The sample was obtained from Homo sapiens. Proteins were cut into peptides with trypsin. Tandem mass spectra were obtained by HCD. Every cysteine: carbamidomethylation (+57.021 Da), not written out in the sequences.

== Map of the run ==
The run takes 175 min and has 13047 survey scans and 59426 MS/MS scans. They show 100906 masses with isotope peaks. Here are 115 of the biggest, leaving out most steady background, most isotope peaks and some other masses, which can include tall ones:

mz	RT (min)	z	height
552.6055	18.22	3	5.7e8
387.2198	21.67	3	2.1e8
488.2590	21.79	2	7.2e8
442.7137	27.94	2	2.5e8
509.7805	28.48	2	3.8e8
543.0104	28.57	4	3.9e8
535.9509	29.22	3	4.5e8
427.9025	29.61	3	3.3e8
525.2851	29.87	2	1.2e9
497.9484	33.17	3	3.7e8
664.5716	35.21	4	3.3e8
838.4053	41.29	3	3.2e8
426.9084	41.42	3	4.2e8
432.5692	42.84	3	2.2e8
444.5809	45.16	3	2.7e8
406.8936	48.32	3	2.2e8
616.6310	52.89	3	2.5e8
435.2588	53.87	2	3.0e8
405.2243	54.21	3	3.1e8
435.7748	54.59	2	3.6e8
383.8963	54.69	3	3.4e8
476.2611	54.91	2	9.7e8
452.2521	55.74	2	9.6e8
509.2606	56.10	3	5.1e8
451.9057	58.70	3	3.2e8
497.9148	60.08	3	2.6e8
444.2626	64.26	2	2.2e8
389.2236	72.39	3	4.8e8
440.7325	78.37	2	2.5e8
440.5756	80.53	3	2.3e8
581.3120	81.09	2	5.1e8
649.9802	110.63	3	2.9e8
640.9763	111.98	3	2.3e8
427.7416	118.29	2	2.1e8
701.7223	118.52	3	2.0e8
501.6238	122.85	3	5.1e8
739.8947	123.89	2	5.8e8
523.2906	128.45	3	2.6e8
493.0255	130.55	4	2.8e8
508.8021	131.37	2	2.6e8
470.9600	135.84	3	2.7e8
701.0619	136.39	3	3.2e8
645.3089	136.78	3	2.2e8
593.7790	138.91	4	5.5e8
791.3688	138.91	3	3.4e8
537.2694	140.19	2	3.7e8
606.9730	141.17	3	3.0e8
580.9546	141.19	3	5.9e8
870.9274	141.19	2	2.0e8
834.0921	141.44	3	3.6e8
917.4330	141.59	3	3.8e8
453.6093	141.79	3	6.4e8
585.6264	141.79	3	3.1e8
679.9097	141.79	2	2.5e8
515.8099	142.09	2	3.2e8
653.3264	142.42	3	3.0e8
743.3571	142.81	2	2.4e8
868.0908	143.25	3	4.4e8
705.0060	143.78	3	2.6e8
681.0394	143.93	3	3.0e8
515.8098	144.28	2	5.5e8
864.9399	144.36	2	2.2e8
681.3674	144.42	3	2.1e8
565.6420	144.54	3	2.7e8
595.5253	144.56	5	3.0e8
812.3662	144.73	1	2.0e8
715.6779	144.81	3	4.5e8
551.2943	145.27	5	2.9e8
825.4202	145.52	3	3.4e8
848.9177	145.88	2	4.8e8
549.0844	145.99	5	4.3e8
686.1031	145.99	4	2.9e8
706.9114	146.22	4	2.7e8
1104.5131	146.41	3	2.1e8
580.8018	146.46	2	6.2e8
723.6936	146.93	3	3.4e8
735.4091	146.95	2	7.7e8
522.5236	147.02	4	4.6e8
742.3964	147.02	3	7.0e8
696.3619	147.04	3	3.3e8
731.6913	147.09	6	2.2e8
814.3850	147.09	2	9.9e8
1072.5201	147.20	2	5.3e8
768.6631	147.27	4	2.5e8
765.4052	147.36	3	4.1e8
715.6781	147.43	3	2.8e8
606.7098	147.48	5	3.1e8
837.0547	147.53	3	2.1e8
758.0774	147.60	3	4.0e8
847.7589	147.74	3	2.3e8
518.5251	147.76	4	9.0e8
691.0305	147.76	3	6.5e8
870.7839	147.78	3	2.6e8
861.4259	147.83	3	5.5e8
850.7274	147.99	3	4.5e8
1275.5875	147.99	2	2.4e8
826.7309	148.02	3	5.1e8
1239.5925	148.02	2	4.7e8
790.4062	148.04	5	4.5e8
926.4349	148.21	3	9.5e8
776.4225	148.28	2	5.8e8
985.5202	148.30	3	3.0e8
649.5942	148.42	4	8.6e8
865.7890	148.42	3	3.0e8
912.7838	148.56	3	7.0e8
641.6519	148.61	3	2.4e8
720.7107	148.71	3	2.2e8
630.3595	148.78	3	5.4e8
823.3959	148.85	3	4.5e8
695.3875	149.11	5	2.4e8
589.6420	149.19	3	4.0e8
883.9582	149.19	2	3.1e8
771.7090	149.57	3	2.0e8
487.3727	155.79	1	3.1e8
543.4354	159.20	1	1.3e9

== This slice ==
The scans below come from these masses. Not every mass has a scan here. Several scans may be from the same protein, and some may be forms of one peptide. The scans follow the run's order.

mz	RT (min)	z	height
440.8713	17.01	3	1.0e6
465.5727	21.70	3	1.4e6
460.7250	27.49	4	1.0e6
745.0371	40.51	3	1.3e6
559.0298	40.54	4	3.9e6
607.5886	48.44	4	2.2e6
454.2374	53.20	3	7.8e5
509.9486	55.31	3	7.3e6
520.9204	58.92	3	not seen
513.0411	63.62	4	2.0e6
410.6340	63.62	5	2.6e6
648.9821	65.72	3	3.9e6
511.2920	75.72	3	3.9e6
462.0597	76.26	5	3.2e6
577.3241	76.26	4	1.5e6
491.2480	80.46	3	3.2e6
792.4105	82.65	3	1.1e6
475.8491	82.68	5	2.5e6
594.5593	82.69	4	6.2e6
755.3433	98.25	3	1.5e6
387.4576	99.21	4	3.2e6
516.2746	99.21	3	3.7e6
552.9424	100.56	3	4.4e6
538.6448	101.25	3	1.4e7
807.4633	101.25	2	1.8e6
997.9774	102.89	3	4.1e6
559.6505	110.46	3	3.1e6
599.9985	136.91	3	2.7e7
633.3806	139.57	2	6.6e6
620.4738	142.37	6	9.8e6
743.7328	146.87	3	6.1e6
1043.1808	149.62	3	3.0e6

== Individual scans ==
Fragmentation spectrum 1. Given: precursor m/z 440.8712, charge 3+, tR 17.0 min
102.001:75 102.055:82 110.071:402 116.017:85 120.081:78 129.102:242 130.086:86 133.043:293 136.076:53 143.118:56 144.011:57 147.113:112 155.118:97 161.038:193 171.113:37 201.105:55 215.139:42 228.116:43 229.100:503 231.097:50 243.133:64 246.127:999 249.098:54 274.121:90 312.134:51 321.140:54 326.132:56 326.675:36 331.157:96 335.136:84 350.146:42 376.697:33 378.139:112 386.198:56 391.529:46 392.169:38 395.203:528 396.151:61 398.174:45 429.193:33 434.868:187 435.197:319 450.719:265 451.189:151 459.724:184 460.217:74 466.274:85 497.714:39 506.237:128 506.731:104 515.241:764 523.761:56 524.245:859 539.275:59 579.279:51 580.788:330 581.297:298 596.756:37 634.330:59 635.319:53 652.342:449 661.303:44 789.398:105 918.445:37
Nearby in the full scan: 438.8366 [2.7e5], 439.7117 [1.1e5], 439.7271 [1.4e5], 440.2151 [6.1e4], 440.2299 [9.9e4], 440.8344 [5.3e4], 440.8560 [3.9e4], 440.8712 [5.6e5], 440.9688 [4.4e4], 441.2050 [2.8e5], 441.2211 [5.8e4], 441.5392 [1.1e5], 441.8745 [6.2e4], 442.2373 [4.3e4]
Interpreted peaks:
* 147.113 = y1 +K
* 466.274 = y3 +RY
* 581.297 = y4 +D
* 652.342 = y5 +A
* 326.675 = y5++
* 789.398 = y6 +H
* 395.203 = y6++
* 918.445 = y7 +E
* 459.724 = y7++
* 524.245 = y8++ +E
* 580.788 = y9++ +I
* 274.121 = b2 +CI
* 335.136 = b5++ +EEH
* 129.102 = y1-H2O
* 130.086 = y1-NH3
* 634.330 = y5-H2O
* 635.319 = y5-NH3
* 386.198 = y6-H2O++
* 450.719 = y7-H2O++
* 515.241 = y8-H2O++
* 326.132 = b5-H2O++
* 133.043 = a1
* 246.127 = a2
* 434.868 = precursor-H2O+++
* 435.197 = precursor-NH3+++
* 215.139 = internal IE-CO
* 243.133 = internal IE
* 378.139 = internal EEH-H2O
* 396.151 = internal EEH
* 506.237 = internal ADRY
* 102.055 = imm E
* 110.071 = imm H
* 136.076 = imm Y
Candidate: CIEEHADRYK
ID confidence: near certain

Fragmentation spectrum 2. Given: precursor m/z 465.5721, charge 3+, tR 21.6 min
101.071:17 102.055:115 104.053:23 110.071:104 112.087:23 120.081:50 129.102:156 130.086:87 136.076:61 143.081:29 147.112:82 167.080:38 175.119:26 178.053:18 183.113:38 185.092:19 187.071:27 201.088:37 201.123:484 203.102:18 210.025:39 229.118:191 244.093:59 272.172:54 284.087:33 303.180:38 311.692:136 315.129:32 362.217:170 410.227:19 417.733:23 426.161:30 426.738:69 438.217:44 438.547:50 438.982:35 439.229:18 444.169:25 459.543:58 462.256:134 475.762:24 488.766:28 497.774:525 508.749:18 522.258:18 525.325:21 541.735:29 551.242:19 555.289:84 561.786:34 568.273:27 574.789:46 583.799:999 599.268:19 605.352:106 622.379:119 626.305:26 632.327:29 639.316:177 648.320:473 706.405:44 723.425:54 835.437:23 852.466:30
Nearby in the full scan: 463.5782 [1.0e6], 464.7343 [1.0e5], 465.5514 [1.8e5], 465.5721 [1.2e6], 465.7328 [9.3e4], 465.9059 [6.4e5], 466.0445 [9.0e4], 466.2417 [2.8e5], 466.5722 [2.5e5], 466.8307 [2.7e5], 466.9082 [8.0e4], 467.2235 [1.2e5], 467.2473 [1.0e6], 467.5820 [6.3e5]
Interpreted peaks:
* 175.119 = y1 +R
* 272.172 = y2 +P
* 525.325 = y4 +PR
* 622.379 = y5 +P
* 311.692 = y5++
* 723.425 = y6 +T
* 362.217 = y6++
* 852.466 = y7 +E
* 426.738 = y7++
* 462.256 = y8++ +A
* 497.774 = y9++ +A
* 555.289 = y10++ +D
* 583.799 = y11++ +G
* 648.320 = y12++ +E
* 229.118 = b2 +VE
* 605.352 = y5-NH3
* 303.180 = y5-NH3++
* 706.405 = y6-NH3
* 835.437 = y7-NH3
* 417.733 = y7-H2O++
* 488.766 = y9-H2O++
* 574.789 = y11-H2O++
* 639.316 = y12-H2O++
* 201.123 = a2
* 143.081 = internal AA
* 187.071 = internal EG
* 201.088 = internal AE
* 244.093 = internal GDA
* 315.129 = internal GDAA
* 102.055 = imm E
* 112.087 = imm R-NH3
Candidate: VEGDAAETPPRPR
ID confidence: near certain

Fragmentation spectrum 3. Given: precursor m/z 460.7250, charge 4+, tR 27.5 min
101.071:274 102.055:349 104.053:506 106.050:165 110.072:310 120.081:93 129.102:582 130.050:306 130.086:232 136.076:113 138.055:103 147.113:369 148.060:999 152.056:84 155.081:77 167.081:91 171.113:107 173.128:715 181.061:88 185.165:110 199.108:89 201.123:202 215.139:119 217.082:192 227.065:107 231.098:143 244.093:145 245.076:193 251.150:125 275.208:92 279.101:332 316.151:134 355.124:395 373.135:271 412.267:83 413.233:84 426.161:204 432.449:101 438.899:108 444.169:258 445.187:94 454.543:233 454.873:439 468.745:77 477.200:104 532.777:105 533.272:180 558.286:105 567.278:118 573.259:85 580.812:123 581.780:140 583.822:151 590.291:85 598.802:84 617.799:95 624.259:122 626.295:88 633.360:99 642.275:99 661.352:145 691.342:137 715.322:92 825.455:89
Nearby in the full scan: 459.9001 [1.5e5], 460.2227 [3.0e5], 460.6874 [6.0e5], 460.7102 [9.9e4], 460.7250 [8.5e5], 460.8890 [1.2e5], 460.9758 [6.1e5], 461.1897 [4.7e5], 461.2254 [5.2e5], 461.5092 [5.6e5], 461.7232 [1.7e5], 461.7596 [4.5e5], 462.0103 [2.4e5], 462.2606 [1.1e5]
Interpreted peaks:
* 147.113 = y1 +K
* 275.208 = y2 +K
* 412.267 = y3 +H
* 825.455 = y7
* 413.233 = y7++
* 598.802 = y10++ +NQE
* 201.123 = b2 +SL
* 316.151 = b3 +D
* 445.187 = b4 +E
* 573.259 = b5 +Q
* 129.102 = y1-H2O
* 130.086 = y1-NH3
* 468.745 = y8-H2O++
* 532.777 = y9-H2O++
* 533.272 = y9-NH3++
* 590.291 = y10-NH3++
* 173.128 = a2
* 355.124 = internal DEQ-H2O
* 373.135 = internal DEQ
* 444.169 = internal DEQA
* 101.071 = imm Q
* 102.055 = imm E
* 110.072 = imm H
Candidate: SLDEQANQENDALHKK
ID confidence: near certain

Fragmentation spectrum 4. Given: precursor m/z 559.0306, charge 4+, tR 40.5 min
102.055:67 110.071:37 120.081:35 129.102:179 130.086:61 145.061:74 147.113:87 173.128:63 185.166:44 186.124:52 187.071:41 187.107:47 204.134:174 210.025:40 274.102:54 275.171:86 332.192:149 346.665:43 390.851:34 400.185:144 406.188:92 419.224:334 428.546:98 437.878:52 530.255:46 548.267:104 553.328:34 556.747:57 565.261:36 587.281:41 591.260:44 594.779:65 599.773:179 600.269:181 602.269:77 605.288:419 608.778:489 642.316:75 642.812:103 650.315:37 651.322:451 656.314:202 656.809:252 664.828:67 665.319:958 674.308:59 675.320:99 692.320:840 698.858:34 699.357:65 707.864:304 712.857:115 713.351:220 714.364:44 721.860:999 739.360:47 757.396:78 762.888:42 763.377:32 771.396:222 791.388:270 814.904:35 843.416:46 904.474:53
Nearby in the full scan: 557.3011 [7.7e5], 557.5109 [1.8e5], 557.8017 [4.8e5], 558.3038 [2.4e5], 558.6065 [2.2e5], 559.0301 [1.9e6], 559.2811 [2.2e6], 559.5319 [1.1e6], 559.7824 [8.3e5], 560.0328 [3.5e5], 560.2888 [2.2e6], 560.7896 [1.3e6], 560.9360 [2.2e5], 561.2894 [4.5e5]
Interpreted peaks:
* 147.113 = y1 +K
* 204.134 = y2 +G
* 275.171 = y3 +A
* 332.192 = y4 +G
* 419.224 = y5 +S
* 548.267 = y6 +E
* 605.288 = y7 +G
* 692.320 = y8 +S
* 346.665 = y8++
* 791.388 = y9 +V
* 904.474 = y10 +I
* 602.269 = b5
* 565.261 = b9++
* 608.778 = b10++ +S
* 406.188 = b10+++
* 665.319 = b11++ +I
* 721.860 = b12++ +I
* 771.396 = b13++ +V
* 814.904 = b14++ +S
* 843.416 = b15++ +G
* 129.102 = y1-H2O
* 130.086 = y1-NH3
* 186.124 = y2-H2O
* 187.107 = y2-NH3
* 530.255 = y6-H2O
* 587.281 = y7-H2O
* 674.308 = y8-H2O
* 556.747 = b9-NH3++
* 599.773 = b10-H2O++
* 600.269 = b10-NH3++
* 656.314 = b11-H2O++
* 656.809 = b11-NH3++
* 712.857 = b12-H2O++
* 713.351 = b12-NH3++
* 762.888 = b13-NH3++
* 145.061 = internal SG
* 187.071 = internal GE
* 274.102 = internal SGE
* 102.055 = imm E
Candidate: QMARDERNQSIIVSGESGAGK
ID confidence: near certain

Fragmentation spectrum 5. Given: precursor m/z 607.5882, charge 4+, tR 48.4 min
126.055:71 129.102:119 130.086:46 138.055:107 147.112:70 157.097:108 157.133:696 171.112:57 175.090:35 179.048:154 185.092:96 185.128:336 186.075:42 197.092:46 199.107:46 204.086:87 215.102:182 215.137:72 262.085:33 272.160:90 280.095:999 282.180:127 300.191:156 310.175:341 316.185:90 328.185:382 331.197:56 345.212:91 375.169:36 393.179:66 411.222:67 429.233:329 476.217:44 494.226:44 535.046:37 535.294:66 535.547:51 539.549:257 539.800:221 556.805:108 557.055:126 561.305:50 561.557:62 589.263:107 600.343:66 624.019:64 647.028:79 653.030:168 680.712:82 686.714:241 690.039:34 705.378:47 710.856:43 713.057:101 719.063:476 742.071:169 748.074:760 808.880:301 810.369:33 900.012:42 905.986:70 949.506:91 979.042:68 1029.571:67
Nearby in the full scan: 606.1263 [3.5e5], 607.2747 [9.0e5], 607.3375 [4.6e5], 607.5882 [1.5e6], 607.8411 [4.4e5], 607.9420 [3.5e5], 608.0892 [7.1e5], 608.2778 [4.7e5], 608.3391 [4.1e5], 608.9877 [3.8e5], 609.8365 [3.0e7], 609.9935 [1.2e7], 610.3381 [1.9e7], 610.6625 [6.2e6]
Interpreted peaks:
* 147.112 = y1 +K
* 345.212 = y3 +PT
* 900.012 = y17++
* 600.343 = y17+++
* 624.019 = y18+++ +A
* 979.042 = y19++ +S
* 653.030 = y19+++
* 1029.571 = y20++ +T
* 686.714 = y20+++
* 719.063 = y21+++ +P
* 539.549 = y21++++
* 748.074 = y22+++ +S
* 561.305 = y22++++
* 185.128 = b2 +AI
* 272.160 = b3 +S
* 129.102 = y1-H2O
* 130.086 = y1-NH3
* 328.185 = y3-NH3
* 157.133 = a2
* 157.097 = internal SP-CO
* 171.112 = internal PT-CO
* 185.092 = internal SP
* 199.107 = internal PT
* 215.137 = internal LT
* 539.800 = y21++++ isotope
* 561.557 = y22++++ isotope
Candidate: AISPTSATSSGRTPLTRTPAKPTK via the M+1 peak
ID confidence: very likely

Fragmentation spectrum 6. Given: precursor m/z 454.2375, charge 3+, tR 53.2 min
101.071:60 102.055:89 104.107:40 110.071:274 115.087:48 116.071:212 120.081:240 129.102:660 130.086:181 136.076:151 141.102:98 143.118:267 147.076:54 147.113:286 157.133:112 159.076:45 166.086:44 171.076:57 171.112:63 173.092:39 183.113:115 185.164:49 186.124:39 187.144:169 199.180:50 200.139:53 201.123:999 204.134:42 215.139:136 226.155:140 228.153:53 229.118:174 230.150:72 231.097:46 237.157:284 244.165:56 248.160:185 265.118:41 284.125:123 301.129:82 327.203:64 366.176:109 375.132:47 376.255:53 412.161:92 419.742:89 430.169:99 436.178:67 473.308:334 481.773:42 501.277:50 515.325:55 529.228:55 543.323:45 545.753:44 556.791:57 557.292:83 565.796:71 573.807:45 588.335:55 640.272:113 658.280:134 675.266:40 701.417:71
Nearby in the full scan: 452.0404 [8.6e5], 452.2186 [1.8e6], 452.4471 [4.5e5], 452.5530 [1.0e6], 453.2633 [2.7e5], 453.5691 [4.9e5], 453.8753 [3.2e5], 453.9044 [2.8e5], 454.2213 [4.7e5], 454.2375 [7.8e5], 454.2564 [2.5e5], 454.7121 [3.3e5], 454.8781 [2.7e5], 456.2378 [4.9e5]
Interpreted peaks:
* 147.113 = y1 +K
* 248.160 = y2 +T
* 376.255 = y3 +K
* 473.308 = y4 +P
* 237.157 = y4++
* 588.335 = y5 +D
* 701.417 = y6 +L
* 419.742 = y7++ +H
* 501.277 = y8++ +Y
* 565.796 = y9++ +E
* 229.118 = b2 +DL
* 658.280 = b5 +EYH
* 129.102 = y1-H2O
* 130.086 = y1-NH3
* 230.150 = y2-H2O
* 116.071 = y2-NH3++
* 228.153 = y4-H2O++
* 556.791 = y9-H2O++
* 640.272 = b5-H2O
* 201.123 = a2
* 226.155 = internal PK
* 301.129 = internal YH
* 327.203 = internal PKT
* 366.176 = internal HLD
* 412.161 = internal EYH-H2O
* 430.169 = internal EYH
* 102.055 = imm E
* 110.071 = imm H
* 136.076 = imm Y
* 557.292 = y9-H2O++ isotope
Candidate: DLEYHLDPKTK via the M+2 peak
ID confidence: near certain

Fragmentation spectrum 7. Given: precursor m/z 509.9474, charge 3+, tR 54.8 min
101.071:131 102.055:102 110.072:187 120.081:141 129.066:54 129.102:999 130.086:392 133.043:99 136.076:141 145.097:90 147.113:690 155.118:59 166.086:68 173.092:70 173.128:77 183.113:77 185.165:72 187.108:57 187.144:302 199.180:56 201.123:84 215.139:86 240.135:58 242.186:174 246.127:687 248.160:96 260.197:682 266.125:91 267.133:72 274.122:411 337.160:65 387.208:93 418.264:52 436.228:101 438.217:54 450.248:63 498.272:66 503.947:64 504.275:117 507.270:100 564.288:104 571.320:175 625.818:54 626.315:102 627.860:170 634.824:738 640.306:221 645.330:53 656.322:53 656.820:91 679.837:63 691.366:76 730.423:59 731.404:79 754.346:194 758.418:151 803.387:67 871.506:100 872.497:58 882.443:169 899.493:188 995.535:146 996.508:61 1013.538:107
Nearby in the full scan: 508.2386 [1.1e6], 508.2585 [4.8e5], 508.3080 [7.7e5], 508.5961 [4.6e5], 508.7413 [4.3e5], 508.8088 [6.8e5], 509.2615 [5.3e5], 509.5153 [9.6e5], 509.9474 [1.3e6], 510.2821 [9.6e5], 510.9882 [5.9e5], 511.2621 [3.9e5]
Interpreted peaks:
* 147.113 = y1 +K
* 260.197 = y2 +L
* 731.404 = y6
* 899.493 = y8 +PA
* 450.248 = y8++
* 1013.538 = y9 +N
* 507.270 = y9++
* 571.320 = y10++ +K
* 627.860 = y11++ +I
* 274.122 = b2 +CL
* 387.208 = b3 +I
* 634.824 = b11++
* 691.366 = b12++ +L
* 129.102 = y1-H2O
* 130.086 = y1-NH3
* 242.186 = y2-H2O
* 995.535 = y9-H2O
* 996.508 = y9-NH3
* 498.272 = b4-NH3
* 625.818 = b11-H2O++
* 626.315 = b11-NH3++
* 133.043 = a1
* 246.127 = a2
* 503.947 = precursor-H2O+++
* 504.275 = precursor-NH3+++
* 640.306 = internal PAERAD
* 102.055 = imm E
Candidate: CLIKNPAERADLK
ID confidence: near certain

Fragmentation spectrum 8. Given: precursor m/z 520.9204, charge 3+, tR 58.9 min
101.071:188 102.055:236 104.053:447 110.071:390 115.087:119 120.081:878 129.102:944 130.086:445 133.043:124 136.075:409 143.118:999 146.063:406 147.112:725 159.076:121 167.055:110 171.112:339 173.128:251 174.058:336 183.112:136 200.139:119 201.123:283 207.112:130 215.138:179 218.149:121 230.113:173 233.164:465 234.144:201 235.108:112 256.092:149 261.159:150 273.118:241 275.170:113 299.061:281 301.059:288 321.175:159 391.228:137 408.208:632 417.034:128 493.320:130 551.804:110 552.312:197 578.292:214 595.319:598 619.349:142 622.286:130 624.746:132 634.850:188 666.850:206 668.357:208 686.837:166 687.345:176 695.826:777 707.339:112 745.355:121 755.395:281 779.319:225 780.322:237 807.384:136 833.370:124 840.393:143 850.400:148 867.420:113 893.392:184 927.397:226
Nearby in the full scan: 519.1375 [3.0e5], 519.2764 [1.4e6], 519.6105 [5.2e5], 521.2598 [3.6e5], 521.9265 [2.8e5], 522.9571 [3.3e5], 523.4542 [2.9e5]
Interpreted peaks:
* 147.112 = y1 +K
* 234.144 = y2 +S
* 321.175 = y3 +S
* 408.208 = y4 +S
* 668.357 = y6 +FI
* 755.395 = y7 +S
* 695.826 = y12++
* 745.355 = y13++ +V
* 171.112 = b2 +AV
* 893.392 = b8
* 129.102 = y1-H2O
* 130.086 = y1-NH3
* 143.118 = a2
* 104.053 = imm M
* 120.081 = imm F
* 133.043 = imm C(cam)
Candidate: AVMRCSTSFISSSK
ID confidence: near certain

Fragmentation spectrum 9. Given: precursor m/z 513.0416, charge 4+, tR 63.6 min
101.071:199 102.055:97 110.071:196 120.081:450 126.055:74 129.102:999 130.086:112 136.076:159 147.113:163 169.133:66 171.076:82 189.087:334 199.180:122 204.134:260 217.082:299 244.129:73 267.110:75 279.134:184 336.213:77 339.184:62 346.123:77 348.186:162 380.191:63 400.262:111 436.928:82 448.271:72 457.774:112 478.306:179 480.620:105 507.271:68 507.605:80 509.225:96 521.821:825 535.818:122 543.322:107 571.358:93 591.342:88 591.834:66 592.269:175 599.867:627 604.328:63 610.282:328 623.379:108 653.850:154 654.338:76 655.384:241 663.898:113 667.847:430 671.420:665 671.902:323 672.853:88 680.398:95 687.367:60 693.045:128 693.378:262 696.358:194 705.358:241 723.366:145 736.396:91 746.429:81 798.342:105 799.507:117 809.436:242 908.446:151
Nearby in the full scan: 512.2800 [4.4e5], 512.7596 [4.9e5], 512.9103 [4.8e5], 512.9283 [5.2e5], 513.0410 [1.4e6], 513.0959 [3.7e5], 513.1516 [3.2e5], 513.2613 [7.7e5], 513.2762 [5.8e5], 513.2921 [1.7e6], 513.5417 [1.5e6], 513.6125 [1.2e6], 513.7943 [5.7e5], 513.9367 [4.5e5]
Interpreted peaks:
* 147.113 = y1 +K
* 671.420 = y6
* 336.213 = y6++
* 799.507 = y7 +K
* 400.262 = y7++
* 478.306 = y9++ +GV
* 521.821 = y10++ +S
* 571.358 = y11++ +V
* 599.867 = y12++ +G
* 663.898 = y13++ +Q
* 380.191 = b3 +LEH
* 610.282 = b5 +ET
* 723.366 = b6 +I
* 908.446 = b8 +QG
* 129.102 = y1-H2O
* 130.086 = y1-NH3
* 655.384 = y13-NH3++
* 592.269 = b5-H2O
* 705.358 = b6-H2O
* 244.129 = internal GVS
* 267.110 = internal EH
* 101.071 = imm Q
* 102.055 = imm E
* 110.071 = imm H
Candidate: LEHETIQGVSGVKPTGLRK
ID confidence: near certain

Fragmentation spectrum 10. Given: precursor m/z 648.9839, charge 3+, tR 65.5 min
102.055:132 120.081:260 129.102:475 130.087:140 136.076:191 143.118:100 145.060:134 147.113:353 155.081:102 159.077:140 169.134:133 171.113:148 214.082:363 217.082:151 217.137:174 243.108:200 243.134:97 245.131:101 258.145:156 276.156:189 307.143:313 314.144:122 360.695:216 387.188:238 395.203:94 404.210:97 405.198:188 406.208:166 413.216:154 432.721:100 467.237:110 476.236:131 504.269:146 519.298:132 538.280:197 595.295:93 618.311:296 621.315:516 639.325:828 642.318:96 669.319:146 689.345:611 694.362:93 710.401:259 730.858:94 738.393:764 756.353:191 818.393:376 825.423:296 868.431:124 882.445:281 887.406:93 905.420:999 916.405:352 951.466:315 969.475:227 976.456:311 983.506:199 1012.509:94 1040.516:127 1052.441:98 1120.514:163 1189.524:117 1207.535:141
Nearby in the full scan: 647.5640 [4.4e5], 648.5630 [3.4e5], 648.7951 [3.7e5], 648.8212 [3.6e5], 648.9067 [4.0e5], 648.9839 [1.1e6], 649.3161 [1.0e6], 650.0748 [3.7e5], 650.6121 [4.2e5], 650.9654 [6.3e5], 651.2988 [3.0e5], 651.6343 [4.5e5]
Interpreted peaks:
* 147.113 = y1 +K
* 276.156 = y2 +E
* 405.198 = y3 +E
* 504.269 = y4 +V
* 618.311 = y5 +N
* 689.345 = y6 +A
* 818.393 = y7 +E
* 905.420 = y8 +S
* 976.456 = y9 +A
* 1120.514 = y11 +GS
* 1207.535 = y12 +S
* 467.237 = b3 +RYF
* 538.280 = b4 +A
* 639.325 = b5 +T
* 738.393 = b6 +V
* 825.423 = b7 +S
* 413.216 = b7++
* 882.445 = b8 +G
* 969.475 = b9 +S
* 1040.516 = b10 +A
* 129.102 = y1-H2O
* 130.087 = y1-NH3
* 258.145 = y2-H2O
* 387.188 = y3-H2O
* 887.406 = y8-H2O
* 1189.524 = y12-H2O
* 621.315 = b5-H2O
* 360.695 = b6-H2O++
* 404.210 = b7-H2O++
* 432.721 = b8-H2O++
* 951.466 = b9-H2O
* 476.236 = b9-H2O++
* 710.401 = a6
* 145.060 = internal SG
* 159.077 = internal SA
* 217.082 = internal SE
* 102.055 = imm E
* 120.081 = imm F
* 136.076 = imm Y
Candidate: RYFATVSGSASEANVEEK
ID confidence: near certain

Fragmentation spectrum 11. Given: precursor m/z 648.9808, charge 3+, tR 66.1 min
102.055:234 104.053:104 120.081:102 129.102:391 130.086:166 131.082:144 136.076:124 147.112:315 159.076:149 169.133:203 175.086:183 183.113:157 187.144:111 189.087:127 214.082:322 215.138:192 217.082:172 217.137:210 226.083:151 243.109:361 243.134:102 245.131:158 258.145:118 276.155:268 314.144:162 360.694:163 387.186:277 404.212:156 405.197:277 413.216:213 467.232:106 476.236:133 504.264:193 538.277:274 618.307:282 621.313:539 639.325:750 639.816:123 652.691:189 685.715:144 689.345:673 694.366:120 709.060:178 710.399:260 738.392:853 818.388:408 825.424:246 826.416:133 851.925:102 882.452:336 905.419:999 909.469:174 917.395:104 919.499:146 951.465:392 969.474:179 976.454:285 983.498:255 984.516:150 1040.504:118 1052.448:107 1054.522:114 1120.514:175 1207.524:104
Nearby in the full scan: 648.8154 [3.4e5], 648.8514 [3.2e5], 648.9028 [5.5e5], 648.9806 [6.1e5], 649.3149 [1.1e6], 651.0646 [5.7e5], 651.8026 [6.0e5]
Same precursor as scan 10. Recurring here: that scan's y3, y4, y5, y6, y7, y8, y9 and y11.
Interpreted peaks:
* 147.112 = y1 +K
* 276.155 = y2 +E
* 405.197 = y3 +E
* 504.264 = y4 +V
* 618.307 = y5 +N
* 689.345 = y6 +A
* 818.388 = y7 +E
* 905.419 = y8 +S
* 976.454 = y9 +A
* 1120.514 = y11 +GS
* 538.277 = b4
* 639.325 = b5 +T
* 738.392 = b6 +V
* 825.424 = b7 +S
* 413.216 = b7++
* 882.452 = b8 +G
* 969.474 = b9 +S
* 1040.504 = b10 +A
* 129.102 = y1-H2O
* 130.086 = y1-NH3
* 258.145 = y2-H2O
* 387.186 = y3-H2O
* 621.313 = b5-H2O
* 360.694 = b6-H2O++
* 404.212 = b7-H2O++
* 951.465 = b9-H2O
* 476.236 = b9-H2O++
* 710.399 = a6
* 131.082 = internal SA-CO
* 159.076 = internal SA
* 189.087 = internal SE-CO
* 217.082 = internal SE
* 102.055 = imm E
* 120.081 = imm F
* 136.076 = imm Y
Candidate: RYFATVSGSASEANVEEK
ID confidence: near certain

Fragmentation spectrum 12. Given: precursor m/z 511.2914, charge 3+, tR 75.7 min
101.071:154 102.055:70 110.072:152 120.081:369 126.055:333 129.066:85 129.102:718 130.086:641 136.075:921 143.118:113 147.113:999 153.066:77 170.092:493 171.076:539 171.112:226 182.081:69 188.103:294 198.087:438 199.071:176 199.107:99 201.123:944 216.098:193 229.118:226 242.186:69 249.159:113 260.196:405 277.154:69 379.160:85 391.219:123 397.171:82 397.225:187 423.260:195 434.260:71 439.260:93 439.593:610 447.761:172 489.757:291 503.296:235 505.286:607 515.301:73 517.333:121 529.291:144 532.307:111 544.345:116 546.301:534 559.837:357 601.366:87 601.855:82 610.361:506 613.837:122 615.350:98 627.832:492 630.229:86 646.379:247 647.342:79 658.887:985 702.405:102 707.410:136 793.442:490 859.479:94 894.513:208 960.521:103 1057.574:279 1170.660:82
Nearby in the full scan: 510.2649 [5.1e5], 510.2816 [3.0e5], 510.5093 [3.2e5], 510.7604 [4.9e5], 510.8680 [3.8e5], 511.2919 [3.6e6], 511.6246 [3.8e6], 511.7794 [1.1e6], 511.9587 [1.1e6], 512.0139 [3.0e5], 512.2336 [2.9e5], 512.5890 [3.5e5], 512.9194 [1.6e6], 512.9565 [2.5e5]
Interpreted peaks:
* 147.113 = y1 +K
* 260.196 = y2 +I
* 423.260 = y3 +Y
* 503.296 = y8++
* 559.837 = y9++ +L
* 610.361 = y10++ +T
* 658.887 = y11++ +P
* 439.593 = y11+++
* 702.405 = y12++ +S
* 216.098 = b2 +QS
* 129.102 = y1-H2O
* 130.086 = y1-NH3
* 242.186 = y2-H2O
* 198.087 = b2-H2O
* 199.071 = b2-NH3
* 397.171 = b4-NH3
* 489.757 = b9-H2O++
* 546.301 = b10-H2O++
* 627.832 = b11-H2O++
* 101.071 = a1
* 188.103 = a2
* 505.286 = precursor-H2O+++
* 171.112 = internal PT-CO
* 199.107 = internal PT
* 249.159 = internal LY-CO
* 277.154 = internal LY
* 136.075 = imm Y
Candidate: QSPTLQRNALYIK
ID confidence: near certain

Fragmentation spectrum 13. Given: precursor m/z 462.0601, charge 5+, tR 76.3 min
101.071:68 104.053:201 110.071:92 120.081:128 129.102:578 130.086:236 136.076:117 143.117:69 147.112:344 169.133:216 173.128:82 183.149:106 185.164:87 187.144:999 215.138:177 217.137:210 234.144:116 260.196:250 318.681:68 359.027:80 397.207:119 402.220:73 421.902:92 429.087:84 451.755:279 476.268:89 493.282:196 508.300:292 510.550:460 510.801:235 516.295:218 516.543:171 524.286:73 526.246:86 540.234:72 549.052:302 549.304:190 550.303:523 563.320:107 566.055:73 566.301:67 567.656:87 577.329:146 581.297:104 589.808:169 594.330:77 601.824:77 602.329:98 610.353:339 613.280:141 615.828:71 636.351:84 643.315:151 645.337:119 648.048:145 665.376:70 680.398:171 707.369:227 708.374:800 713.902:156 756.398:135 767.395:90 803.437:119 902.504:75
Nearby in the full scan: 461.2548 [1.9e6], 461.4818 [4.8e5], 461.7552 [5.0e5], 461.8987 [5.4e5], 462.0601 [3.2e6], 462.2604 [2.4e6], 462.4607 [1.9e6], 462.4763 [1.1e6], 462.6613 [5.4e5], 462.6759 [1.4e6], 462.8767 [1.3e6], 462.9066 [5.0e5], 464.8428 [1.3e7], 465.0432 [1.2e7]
Interpreted peaks:
* 147.112 = y1 +K
* 260.196 = y2 +I
* 803.437 = y7
* 402.220 = y7++
* 902.504 = y8 +V
* 451.755 = y8++
* 508.300 = y9++ +L
* 665.376 = y12++ +SNI
* 713.902 = y13++ +P
* 476.268 = y13+++
* 589.808 = b10++
* 129.102 = y1-H2O
* 130.086 = y1-NH3
* 581.297 = b10-NH3++
* 217.137 = a2
* 540.234 = internal MHRD
* 104.053 = imm M
* 110.071 = imm H
Candidate: IMHRDVKPSNILVNSRGEIK
ID confidence: very likely

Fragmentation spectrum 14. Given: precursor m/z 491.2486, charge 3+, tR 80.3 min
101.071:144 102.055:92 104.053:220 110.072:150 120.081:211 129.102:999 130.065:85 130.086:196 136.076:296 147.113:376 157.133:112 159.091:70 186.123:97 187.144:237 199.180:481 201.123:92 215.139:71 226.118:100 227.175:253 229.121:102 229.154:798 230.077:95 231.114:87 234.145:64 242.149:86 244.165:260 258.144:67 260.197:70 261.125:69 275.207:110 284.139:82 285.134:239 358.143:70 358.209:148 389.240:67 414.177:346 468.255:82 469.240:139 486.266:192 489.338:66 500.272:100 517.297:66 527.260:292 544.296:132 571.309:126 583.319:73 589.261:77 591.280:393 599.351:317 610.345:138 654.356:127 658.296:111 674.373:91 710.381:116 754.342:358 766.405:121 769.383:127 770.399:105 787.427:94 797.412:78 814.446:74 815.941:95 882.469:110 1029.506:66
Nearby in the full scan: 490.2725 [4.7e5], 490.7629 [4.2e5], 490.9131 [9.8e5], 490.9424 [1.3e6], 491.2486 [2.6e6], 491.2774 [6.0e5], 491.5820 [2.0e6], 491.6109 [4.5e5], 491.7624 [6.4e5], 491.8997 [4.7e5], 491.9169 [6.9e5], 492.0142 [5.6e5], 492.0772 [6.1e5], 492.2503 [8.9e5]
Interpreted peaks:
* 147.113 = y1 +K
* 244.165 = y2 +P
* 358.209 = y3 +N
* 486.266 = y4 +Q
* 599.351 = y5 +L
* 814.446 = y7 +SQ
* 285.134 = b2 +FH
* 414.177 = b3 +E
* 527.260 = b4 +L
* 658.296 = b5 +M
* 129.102 = y1-H2O
* 130.086 = y1-NH3
* 468.255 = y4-H2O
* 469.240 = y4-NH3
* 710.381 = y6-NH3
* 797.412 = y7-NH3
* 101.071 = imm Q
* 102.055 = imm E
* 104.053 = imm M
* 110.072 = imm H
* 120.081 = imm F
Candidate: FHELMSQLQNPK
ID confidence: near certain

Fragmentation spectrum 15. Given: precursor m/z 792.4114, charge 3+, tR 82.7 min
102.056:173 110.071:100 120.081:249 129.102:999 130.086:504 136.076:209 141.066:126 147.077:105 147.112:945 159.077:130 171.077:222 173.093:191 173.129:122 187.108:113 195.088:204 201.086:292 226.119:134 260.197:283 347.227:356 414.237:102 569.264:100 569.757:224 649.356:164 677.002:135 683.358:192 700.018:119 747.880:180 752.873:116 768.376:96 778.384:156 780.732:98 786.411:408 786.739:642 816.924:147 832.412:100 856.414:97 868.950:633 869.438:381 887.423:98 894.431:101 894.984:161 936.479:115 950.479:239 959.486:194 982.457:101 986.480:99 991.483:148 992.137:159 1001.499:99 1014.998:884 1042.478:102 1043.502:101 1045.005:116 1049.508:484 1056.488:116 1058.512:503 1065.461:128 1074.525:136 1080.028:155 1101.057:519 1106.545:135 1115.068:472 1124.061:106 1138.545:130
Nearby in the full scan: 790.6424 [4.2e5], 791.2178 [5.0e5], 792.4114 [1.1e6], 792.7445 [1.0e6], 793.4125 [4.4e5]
Interpreted peaks:
* 147.112 = y1 +K
* 260.197 = y2 +L
* 347.227 = y3 +S
* 768.376 = y6 +EYE
* 1138.545 = y10
* 816.924 = y14++
* 894.984 = y15++ +R
* 683.358 = b12++
* 747.880 = b13++ +E
* 868.950 = b15++ +LE
* 950.479 = b16++ +Y
* 1014.998 = b17++ +E
* 1058.512 = b18++ +S
* 1115.068 = b19++ +L
* 129.102 = y1-H2O
* 130.086 = y1-NH3
* 1080.028 = y18-NH3++
* 569.264 = b5-H2O
* 1049.508 = b18-H2O++
* 1106.545 = b19-NH3++
* 786.411 = precursor-H2O+++
* 786.739 = precursor-NH3+++
* 173.093 = internal AE-CO
* 201.086 = internal AE
* 226.119 = internal PQ
* 102.056 = imm E
* 136.076 = imm Y
Candidate: AKEEERPQIRGAELEYESLK
ID confidence: near certain

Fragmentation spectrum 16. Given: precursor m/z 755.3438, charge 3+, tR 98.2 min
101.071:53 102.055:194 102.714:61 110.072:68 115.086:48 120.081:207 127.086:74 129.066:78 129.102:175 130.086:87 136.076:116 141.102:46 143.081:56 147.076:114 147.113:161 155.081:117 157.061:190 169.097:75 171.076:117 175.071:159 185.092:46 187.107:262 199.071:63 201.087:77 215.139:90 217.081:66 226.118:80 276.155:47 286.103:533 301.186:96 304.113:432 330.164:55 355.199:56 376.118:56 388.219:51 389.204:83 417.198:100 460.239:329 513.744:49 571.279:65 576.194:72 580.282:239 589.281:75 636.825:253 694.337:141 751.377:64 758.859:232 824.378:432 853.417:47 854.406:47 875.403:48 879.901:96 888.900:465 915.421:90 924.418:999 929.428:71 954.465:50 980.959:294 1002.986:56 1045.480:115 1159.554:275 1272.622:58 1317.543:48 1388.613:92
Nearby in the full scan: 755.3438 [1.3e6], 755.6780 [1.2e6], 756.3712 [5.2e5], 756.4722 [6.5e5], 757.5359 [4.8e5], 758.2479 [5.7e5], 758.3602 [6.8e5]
Interpreted peaks:
* 147.113 = y1 +K
* 276.155 = y2 +E
* 460.239 = y4 +PS
* 589.281 = y5 +E
* 1159.554 = y10
* 580.282 = y10++
* 636.825 = y11++ +I
* 694.337 = y12++ +D
* 758.859 = y13++ +E
* 824.378 = y14++ +M
* 888.900 = y15++ +E
* 924.418 = y16++ +A
* 980.959 = y17++ +I
* 1045.480 = y18++ +E
* 175.071 = b2 +SS
* 304.113 = b3 +E
* 417.198 = b4 +I
* 129.102 = y1-H2O
* 130.086 = y1-NH3
* 879.901 = y15-H2O++
* 915.421 = y16-H2O++
* 157.061 = b2-H2O
* 286.103 = b3-H2O
* 147.076 = a2
* 389.204 = a4
* 185.092 = internal PS
* 199.071 = internal SE-H2O
* 201.087 = internal AE
* 217.081 = internal SE
* 330.164 = internal SEI
* 376.118 = internal MED
* 571.279 = internal PSRTE
* 102.055 = imm E
Candidate: SSEIAEMEDIPSRTEEPSEK
ID confidence: near certain

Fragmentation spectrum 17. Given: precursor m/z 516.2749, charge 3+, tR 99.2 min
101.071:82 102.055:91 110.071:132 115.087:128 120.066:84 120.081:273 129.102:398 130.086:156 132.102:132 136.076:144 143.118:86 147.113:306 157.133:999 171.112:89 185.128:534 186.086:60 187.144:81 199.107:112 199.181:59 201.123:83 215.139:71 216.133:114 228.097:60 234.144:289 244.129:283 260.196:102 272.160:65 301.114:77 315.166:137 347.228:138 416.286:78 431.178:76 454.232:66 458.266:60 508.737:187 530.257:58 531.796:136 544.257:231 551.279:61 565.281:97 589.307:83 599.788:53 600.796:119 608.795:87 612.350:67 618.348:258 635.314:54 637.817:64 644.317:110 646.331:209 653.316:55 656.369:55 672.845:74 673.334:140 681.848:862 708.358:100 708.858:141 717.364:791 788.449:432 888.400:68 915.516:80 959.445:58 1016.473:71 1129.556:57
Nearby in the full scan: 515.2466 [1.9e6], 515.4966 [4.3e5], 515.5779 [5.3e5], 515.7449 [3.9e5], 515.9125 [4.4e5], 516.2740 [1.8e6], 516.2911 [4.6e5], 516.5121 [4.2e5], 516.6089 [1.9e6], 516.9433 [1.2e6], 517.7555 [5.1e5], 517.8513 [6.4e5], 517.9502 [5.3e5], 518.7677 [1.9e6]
Interpreted peaks:
* 147.113 = y1 +K
* 234.144 = y2 +S
* 347.228 = y3 +L
* 612.350 = y5 +HQ
* 915.516 = y7 +FR
* 458.266 = y7++
* 531.796 = y8++ +F
* 589.307 = y9++ +D
* 646.331 = y10++ +N
* 681.848 = y11++ +A
* 717.364 = y12++ +A
* 185.128 = b2 +LA
* 600.796 = b10++
* 129.102 = y1-H2O
* 130.086 = y1-NH3
* 216.133 = y2-H2O
* 637.817 = y10-NH3++
* 672.845 = y11-H2O++
* 673.334 = y11-NH3++
* 708.358 = y12-H2O++
* 708.858 = y12-NH3++
* 157.133 = a2
* 186.086 = internal AN
* 201.123 = internal LS
* 301.114 = internal AND
* 101.071 = imm Q
* 110.071 = imm H
* 120.081 = imm F
Candidate: LAANDFFRHQLSK
ID confidence: near certain

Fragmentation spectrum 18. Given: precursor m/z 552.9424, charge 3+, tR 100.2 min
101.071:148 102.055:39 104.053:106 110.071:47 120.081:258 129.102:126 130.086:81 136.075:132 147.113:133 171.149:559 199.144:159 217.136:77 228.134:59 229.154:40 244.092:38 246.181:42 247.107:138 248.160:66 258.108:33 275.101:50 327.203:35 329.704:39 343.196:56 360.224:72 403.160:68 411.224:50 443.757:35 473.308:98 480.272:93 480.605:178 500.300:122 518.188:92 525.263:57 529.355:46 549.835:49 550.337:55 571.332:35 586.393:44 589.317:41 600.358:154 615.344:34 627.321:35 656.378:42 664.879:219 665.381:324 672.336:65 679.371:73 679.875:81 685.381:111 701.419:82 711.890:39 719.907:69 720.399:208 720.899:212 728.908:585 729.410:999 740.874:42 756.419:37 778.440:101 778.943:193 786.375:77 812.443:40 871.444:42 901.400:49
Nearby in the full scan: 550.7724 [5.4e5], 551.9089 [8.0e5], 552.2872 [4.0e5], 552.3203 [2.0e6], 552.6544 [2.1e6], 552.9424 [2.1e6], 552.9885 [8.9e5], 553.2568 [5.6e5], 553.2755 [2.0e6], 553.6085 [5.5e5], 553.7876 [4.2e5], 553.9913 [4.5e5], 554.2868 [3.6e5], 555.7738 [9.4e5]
Interpreted peaks:
* 147.113 = y1 +K
* 248.160 = y2 +T
* 411.224 = y3 +Y
* 525.263 = y4 +N
* 672.336 = y5 +F
* 786.375 = y6 +N
* 901.400 = y7 +D
* 571.332 = b5
* 685.381 = b6 +N
* 343.196 = b6++
* 756.419 = b7 +A
* 871.444 = b8 +D
* 129.102 = y1-H2O
* 130.086 = y1-NH3
* 217.136 = a2
* 104.053 = imm M
* 120.081 = imm F
* 136.075 = imm Y
Candidate: MLRLGNADNFNYTK
ID confidence: near certain

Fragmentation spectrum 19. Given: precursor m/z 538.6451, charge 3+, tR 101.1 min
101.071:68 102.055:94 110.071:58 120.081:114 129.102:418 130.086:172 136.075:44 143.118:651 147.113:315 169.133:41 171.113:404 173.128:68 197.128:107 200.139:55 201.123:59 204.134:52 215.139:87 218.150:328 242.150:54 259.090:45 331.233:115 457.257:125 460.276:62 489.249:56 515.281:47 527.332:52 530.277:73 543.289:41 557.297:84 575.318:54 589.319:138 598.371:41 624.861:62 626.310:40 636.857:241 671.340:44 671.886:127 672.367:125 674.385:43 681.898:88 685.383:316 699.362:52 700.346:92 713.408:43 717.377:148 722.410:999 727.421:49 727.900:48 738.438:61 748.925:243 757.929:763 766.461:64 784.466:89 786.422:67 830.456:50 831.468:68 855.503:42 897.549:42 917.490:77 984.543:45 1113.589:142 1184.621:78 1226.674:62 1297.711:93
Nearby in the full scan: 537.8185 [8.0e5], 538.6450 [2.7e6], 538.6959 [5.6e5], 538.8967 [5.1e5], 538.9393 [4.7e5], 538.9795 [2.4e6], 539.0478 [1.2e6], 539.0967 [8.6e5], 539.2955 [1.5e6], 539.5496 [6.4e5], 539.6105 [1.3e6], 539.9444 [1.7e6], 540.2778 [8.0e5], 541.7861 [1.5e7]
Interpreted peaks:
* 147.113 = y1 +K
* 218.150 = y2 +A
* 331.233 = y3 +I
* 460.276 = y4 +E
* 589.319 = y5 +E
* 717.377 = y6 +Q
* 830.456 = y7 +L
* 917.490 = y8 +S
* 671.886 = y12++
* 722.410 = y13++ +T
* 757.929 = y14++ +A
* 171.113 = b2 +VA
* 784.466 = b8
* 897.549 = b9 +L
* 129.102 = y1-H2O
* 130.086 = y1-NH3
* 200.139 = y2-H2O
* 201.123 = y2-NH3
* 699.362 = y6-H2O
* 700.346 = y6-NH3
* 713.408 = y13-H2O++
* 748.925 = y14-H2O++
* 766.461 = b8-H2O
* 143.118 = a2
* 242.150 = internal LQ
* 259.090 = internal EE
* 101.071 = imm Q
* 102.055 = imm E
Candidate: VATGRVLSLQEEIAK
ID confidence: near certain

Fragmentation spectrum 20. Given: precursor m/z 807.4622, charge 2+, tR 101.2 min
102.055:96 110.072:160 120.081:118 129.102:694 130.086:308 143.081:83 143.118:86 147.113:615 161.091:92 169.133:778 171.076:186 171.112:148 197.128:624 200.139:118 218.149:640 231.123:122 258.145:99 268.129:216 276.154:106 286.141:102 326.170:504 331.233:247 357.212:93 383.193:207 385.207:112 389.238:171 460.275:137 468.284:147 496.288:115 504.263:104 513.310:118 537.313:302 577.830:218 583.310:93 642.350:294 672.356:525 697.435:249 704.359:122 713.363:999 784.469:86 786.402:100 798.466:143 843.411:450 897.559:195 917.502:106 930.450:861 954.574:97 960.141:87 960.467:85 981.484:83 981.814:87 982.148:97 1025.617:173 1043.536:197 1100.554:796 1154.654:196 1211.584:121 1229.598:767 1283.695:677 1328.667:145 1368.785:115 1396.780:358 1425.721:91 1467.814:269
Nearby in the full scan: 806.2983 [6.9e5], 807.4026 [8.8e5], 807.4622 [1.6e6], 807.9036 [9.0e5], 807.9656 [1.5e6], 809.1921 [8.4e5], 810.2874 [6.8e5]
The same neutral mass as scan 19, in a different charge state and at about the same time. Shared peaks include scan 19's b2, b8, b9, y1, y2, y3, y4 and y8.
Interpreted peaks:
* 147.113 = y1 +K
* 218.149 = y2 +A
* 331.233 = y3 +I
* 460.275 = y4 +E
* 917.502 = y8
* 171.112 = b2 +VA
* 697.435 = b7
* 784.469 = b8 +S
* 897.559 = b9 +L
* 1025.617 = b10 +Q
* 513.310 = b10++
* 1154.654 = b11 +E
* 577.830 = b11++
* 1283.695 = b12 +E
* 642.350 = b12++
* 1396.780 = b13 +I
* 1467.814 = b14 +A
* 129.102 = y1-H2O
* 130.086 = y1-NH3
* 200.139 = y2-H2O
* 143.118 = a2
* 1368.785 = a13
* 798.466 = precursor-H2O++
* 102.055 = imm E
Candidate: VATGRVLSLQEEIAK
ID confidence: near certain
Probable second peptide in the scan: TSPVEGLSGNPADLEK (2+), giving y2 276.154, b3 286.141, b4 385.207, y3 389.238, y4 504.263, y6 672.356, y7 786.402, y9 930.450, y10 1043.536, y11 1100.554, y12 1229.598, y13 1328.667, y14 1425.721

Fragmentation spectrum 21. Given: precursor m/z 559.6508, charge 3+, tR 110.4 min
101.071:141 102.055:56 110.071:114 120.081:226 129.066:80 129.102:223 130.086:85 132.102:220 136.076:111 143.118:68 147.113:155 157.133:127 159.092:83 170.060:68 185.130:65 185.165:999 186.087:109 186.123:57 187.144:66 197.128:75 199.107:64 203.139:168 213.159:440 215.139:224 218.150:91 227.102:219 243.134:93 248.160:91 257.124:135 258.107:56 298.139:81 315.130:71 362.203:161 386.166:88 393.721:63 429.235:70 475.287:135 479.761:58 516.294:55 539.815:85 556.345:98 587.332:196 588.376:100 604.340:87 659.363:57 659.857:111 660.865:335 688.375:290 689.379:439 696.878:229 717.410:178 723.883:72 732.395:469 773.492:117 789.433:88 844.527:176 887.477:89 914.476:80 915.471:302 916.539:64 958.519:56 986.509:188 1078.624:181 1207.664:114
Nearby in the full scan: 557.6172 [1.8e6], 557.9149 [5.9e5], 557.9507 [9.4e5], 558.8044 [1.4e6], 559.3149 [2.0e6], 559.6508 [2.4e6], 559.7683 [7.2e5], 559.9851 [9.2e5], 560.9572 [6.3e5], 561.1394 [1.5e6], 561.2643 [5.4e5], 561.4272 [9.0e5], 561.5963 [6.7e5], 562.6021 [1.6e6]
Interpreted peaks:
* 147.113 = y1 +K
* 218.150 = y2 +A
* 475.287 = y4 +KE
* 587.332 = y11++
* 660.865 = y12++ +F
* 717.410 = y13++ +I
* 243.134 = b2 +EL
* 129.102 = y1-H2O
* 130.086 = y1-NH3
* 102.055 = a1
* 215.139 = a2
* 120.081 = imm F
Candidate: ELIFSARVLDGKEAK via the M+1 peak
ID confidence: near certain

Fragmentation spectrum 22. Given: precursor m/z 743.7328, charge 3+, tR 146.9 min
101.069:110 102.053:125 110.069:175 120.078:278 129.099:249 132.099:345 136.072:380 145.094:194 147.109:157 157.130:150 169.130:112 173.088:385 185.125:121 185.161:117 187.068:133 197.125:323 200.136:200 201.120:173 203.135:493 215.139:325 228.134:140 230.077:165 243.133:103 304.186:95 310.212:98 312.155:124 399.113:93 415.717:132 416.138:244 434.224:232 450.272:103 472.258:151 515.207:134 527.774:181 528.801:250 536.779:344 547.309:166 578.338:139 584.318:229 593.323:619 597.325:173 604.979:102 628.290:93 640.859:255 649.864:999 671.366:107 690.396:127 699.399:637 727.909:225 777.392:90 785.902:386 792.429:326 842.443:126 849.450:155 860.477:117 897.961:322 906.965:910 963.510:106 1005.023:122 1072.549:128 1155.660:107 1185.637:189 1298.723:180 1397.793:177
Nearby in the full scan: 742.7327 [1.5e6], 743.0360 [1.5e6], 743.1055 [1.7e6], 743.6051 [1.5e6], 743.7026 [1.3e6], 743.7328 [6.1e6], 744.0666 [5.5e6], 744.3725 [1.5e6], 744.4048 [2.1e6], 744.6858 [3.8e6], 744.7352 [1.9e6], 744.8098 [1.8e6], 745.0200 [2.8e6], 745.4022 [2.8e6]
Interpreted peaks:
* 203.135 = y2 +AL
* 304.186 = y3 +T
* 243.133 = b2 +EL
* 860.477 = b7
* 1072.549 = b9 +PD
* 536.779 = b9++
* 1185.637 = b10 +I
* 593.323 = b10++
* 1298.723 = b11 +L
* 649.864 = b11++
* 1397.793 = b12 +V
* 699.399 = b12++
* 727.909 = b13++ +G
* 792.429 = b14++ +E
* 849.450 = b15++ +N
* 906.965 = b16++ +D
* 963.510 = b17++ +L
* 527.774 = b9-H2O++
* 584.318 = b10-H2O++
* 640.859 = b11-H2O++
* 690.396 = b12-H2O++
* 897.961 = b16-H2O++
* 1005.023 = b18-H2O++
* 215.139 = a2
* 230.077 = internal ND
* 416.138 = internal GEND
* 110.069 = imm H
Candidate: ELPHLRNPDILVGENDLTAL
ID confidence: near certain

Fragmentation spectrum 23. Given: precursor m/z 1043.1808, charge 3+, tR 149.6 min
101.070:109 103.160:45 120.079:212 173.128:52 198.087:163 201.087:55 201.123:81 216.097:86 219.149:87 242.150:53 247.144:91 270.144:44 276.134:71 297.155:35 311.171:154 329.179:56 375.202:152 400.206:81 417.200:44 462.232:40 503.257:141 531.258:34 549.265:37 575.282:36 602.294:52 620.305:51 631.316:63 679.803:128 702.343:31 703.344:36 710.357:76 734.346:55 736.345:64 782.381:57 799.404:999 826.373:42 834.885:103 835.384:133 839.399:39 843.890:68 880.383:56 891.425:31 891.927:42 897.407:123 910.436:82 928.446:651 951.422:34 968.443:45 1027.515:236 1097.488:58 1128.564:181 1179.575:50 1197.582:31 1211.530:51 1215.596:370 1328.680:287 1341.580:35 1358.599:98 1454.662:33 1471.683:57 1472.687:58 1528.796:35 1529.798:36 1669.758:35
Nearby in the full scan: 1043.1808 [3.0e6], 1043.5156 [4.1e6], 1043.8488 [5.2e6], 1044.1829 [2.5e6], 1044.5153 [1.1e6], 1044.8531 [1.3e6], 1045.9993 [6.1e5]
Interpreted peaks:
* 503.257 = y4
* 631.316 = y5 +Q
* 799.404 = y7 +PA
* 400.206 = y7++
* 928.446 = y8 +E
* 1027.515 = y9 +V
* 1128.564 = y10 +T
* 1215.596 = y11 +S
* 1328.680 = y12 +I
* 1528.796 = y14 +SI
* 247.144 = b2 +VF
* 375.202 = b3 +Q
* 462.232 = b4 +S
* 549.265 = b5 +S
* 620.305 = b6 +A
* 734.346 = b7 +N
* 897.407 = b8 +Y
* 968.443 = b9 +A
* 1097.488 = b10 +E
* 1211.530 = b11 +N
* 1358.599 = b12 +F
* 1471.683 = b13 +I
* 201.087 = y2-H2O
* 782.381 = y7-NH3
* 910.436 = y8-H2O
* 531.258 = b5-H2O
* 602.294 = b6-H2O
* 880.383 = b8-NH3
* 951.422 = b9-NH3
* 1341.580 = b12-NH3
* 1454.662 = b13-NH3
* 1669.758 = b15-NH3
* 219.149 = a2
* 173.128 = internal SI-CO
* 198.087 = internal QS-H2O
* 201.123 = internal SI
* 216.097 = internal QS
* 242.150 = internal IQ
* 276.134 = internal FQ
* 297.155 = internal PAQ
* 311.171 = internal IQS-H2O
* 329.179 = internal IQS
* 417.200 = internal STVE
* 710.357 = internal PAQRQE
* 101.070 = imm Q
* 120.079 = imm F
* 1472.687 = b13 isotope
* 1529.798 = y14 isotope
Candidate: VFQSSANYAENFIQSIISTVEPAQRQEA
ID confidence: near certain

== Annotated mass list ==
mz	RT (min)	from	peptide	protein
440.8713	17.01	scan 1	CIEEHADRYK	MYO5A
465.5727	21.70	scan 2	VEGDAAETPPRPR	MAP2K1
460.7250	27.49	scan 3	SLDEQANQENDALHKK	GTPBP10
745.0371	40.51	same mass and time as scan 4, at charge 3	QMARDERNQSIIVSGESGAGK	MYO5A
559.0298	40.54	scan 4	QMARDERNQSIIVSGESGAGK	MYO5A
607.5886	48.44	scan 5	AISPTSATSSGRTPLTRTPAKPTK via the M+1 peak	MYO5A
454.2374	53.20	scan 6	DLEYHLDPKTK via the M+2 peak	MYO5A
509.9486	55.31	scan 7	CLIKNPAERADLK	MAP2K1 (or a close relative)
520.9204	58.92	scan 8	AVMRCSTSFISSSK	UBR1
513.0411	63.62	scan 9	LEHETIQGVSGVKPTGLRK	MYO5A
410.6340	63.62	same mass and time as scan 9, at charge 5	LEHETIQGVSGVKPTGLRK	MYO5A
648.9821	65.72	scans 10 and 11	RYFATVSGSASEANVEEK	MYO5A
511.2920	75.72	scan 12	QSPTLQRNALYIK	USP14
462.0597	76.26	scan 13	IMHRDVKPSNILVNSRGEIK	MAP2K1 (or a close relative)
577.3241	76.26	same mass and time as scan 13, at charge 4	IMHRDVKPSNILVNSRGEIK	MAP2K1 (or a close relative)
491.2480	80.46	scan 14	FHELMSQLQNPK	GTPBP10
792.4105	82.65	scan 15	AKEEERPQIRGAELEYESLK	MYO5A
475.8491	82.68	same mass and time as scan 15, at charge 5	AKEEERPQIRGAELEYESLK	MYO5A
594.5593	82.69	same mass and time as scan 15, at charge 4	AKEEERPQIRGAELEYESLK	MYO5A
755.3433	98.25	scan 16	SSEIAEMEDIPSRTEEPSEK	MYO5A
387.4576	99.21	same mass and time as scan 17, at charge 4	LAANDFFRHQLSK	SLC25A22
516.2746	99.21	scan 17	LAANDFFRHQLSK	SLC25A22
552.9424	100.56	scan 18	MLRLGNADNFNYTK	MYO5A
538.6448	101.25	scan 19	VATGRVLSLQEEIAK	MYO5A
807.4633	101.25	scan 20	VATGRVLSLQEEIAK	MYO5A
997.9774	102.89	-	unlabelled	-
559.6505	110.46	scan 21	ELIFSARVLDGKEAK via the M+1 peak	AUH
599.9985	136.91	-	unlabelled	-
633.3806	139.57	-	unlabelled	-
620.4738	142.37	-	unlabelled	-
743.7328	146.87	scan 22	ELPHLRNPDILVGENDLTAL	MYO5A
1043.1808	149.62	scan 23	VFQSSANYAENFIQSIISTVEPAQRQEA	PGM1

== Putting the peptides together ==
- Scans 1, 4, 5, 6, 9, 10, 11, 15, 16, 18, 19, 20 and 22: 11 peptides of Unconventional myosin-Va (MYO5A, Q9Y4I1). These scans cover residues 47-77, 149-169, 178-195, 276-289, 598-621, 980-994, 1008-1017, 1127-1146, 1188-1207 and 1630-1648 of its 1855 residues.
- Scans 2, 7 and 13: 3 peptides of Dual specificity mitogen-activated protein kinase kinase 1 (MAP2K1, Q02750). These scans cover residues 186-205, 279-291 and 341-353 of its 393 residues. 2 of the peptides could also come from a close relative.
- Scans 3 and 14: 2 peptides of GTP-binding protein 10 (GTPBP10, A4D1E9). These scans cover residues 289-300 and 342-357 of its 387 residues.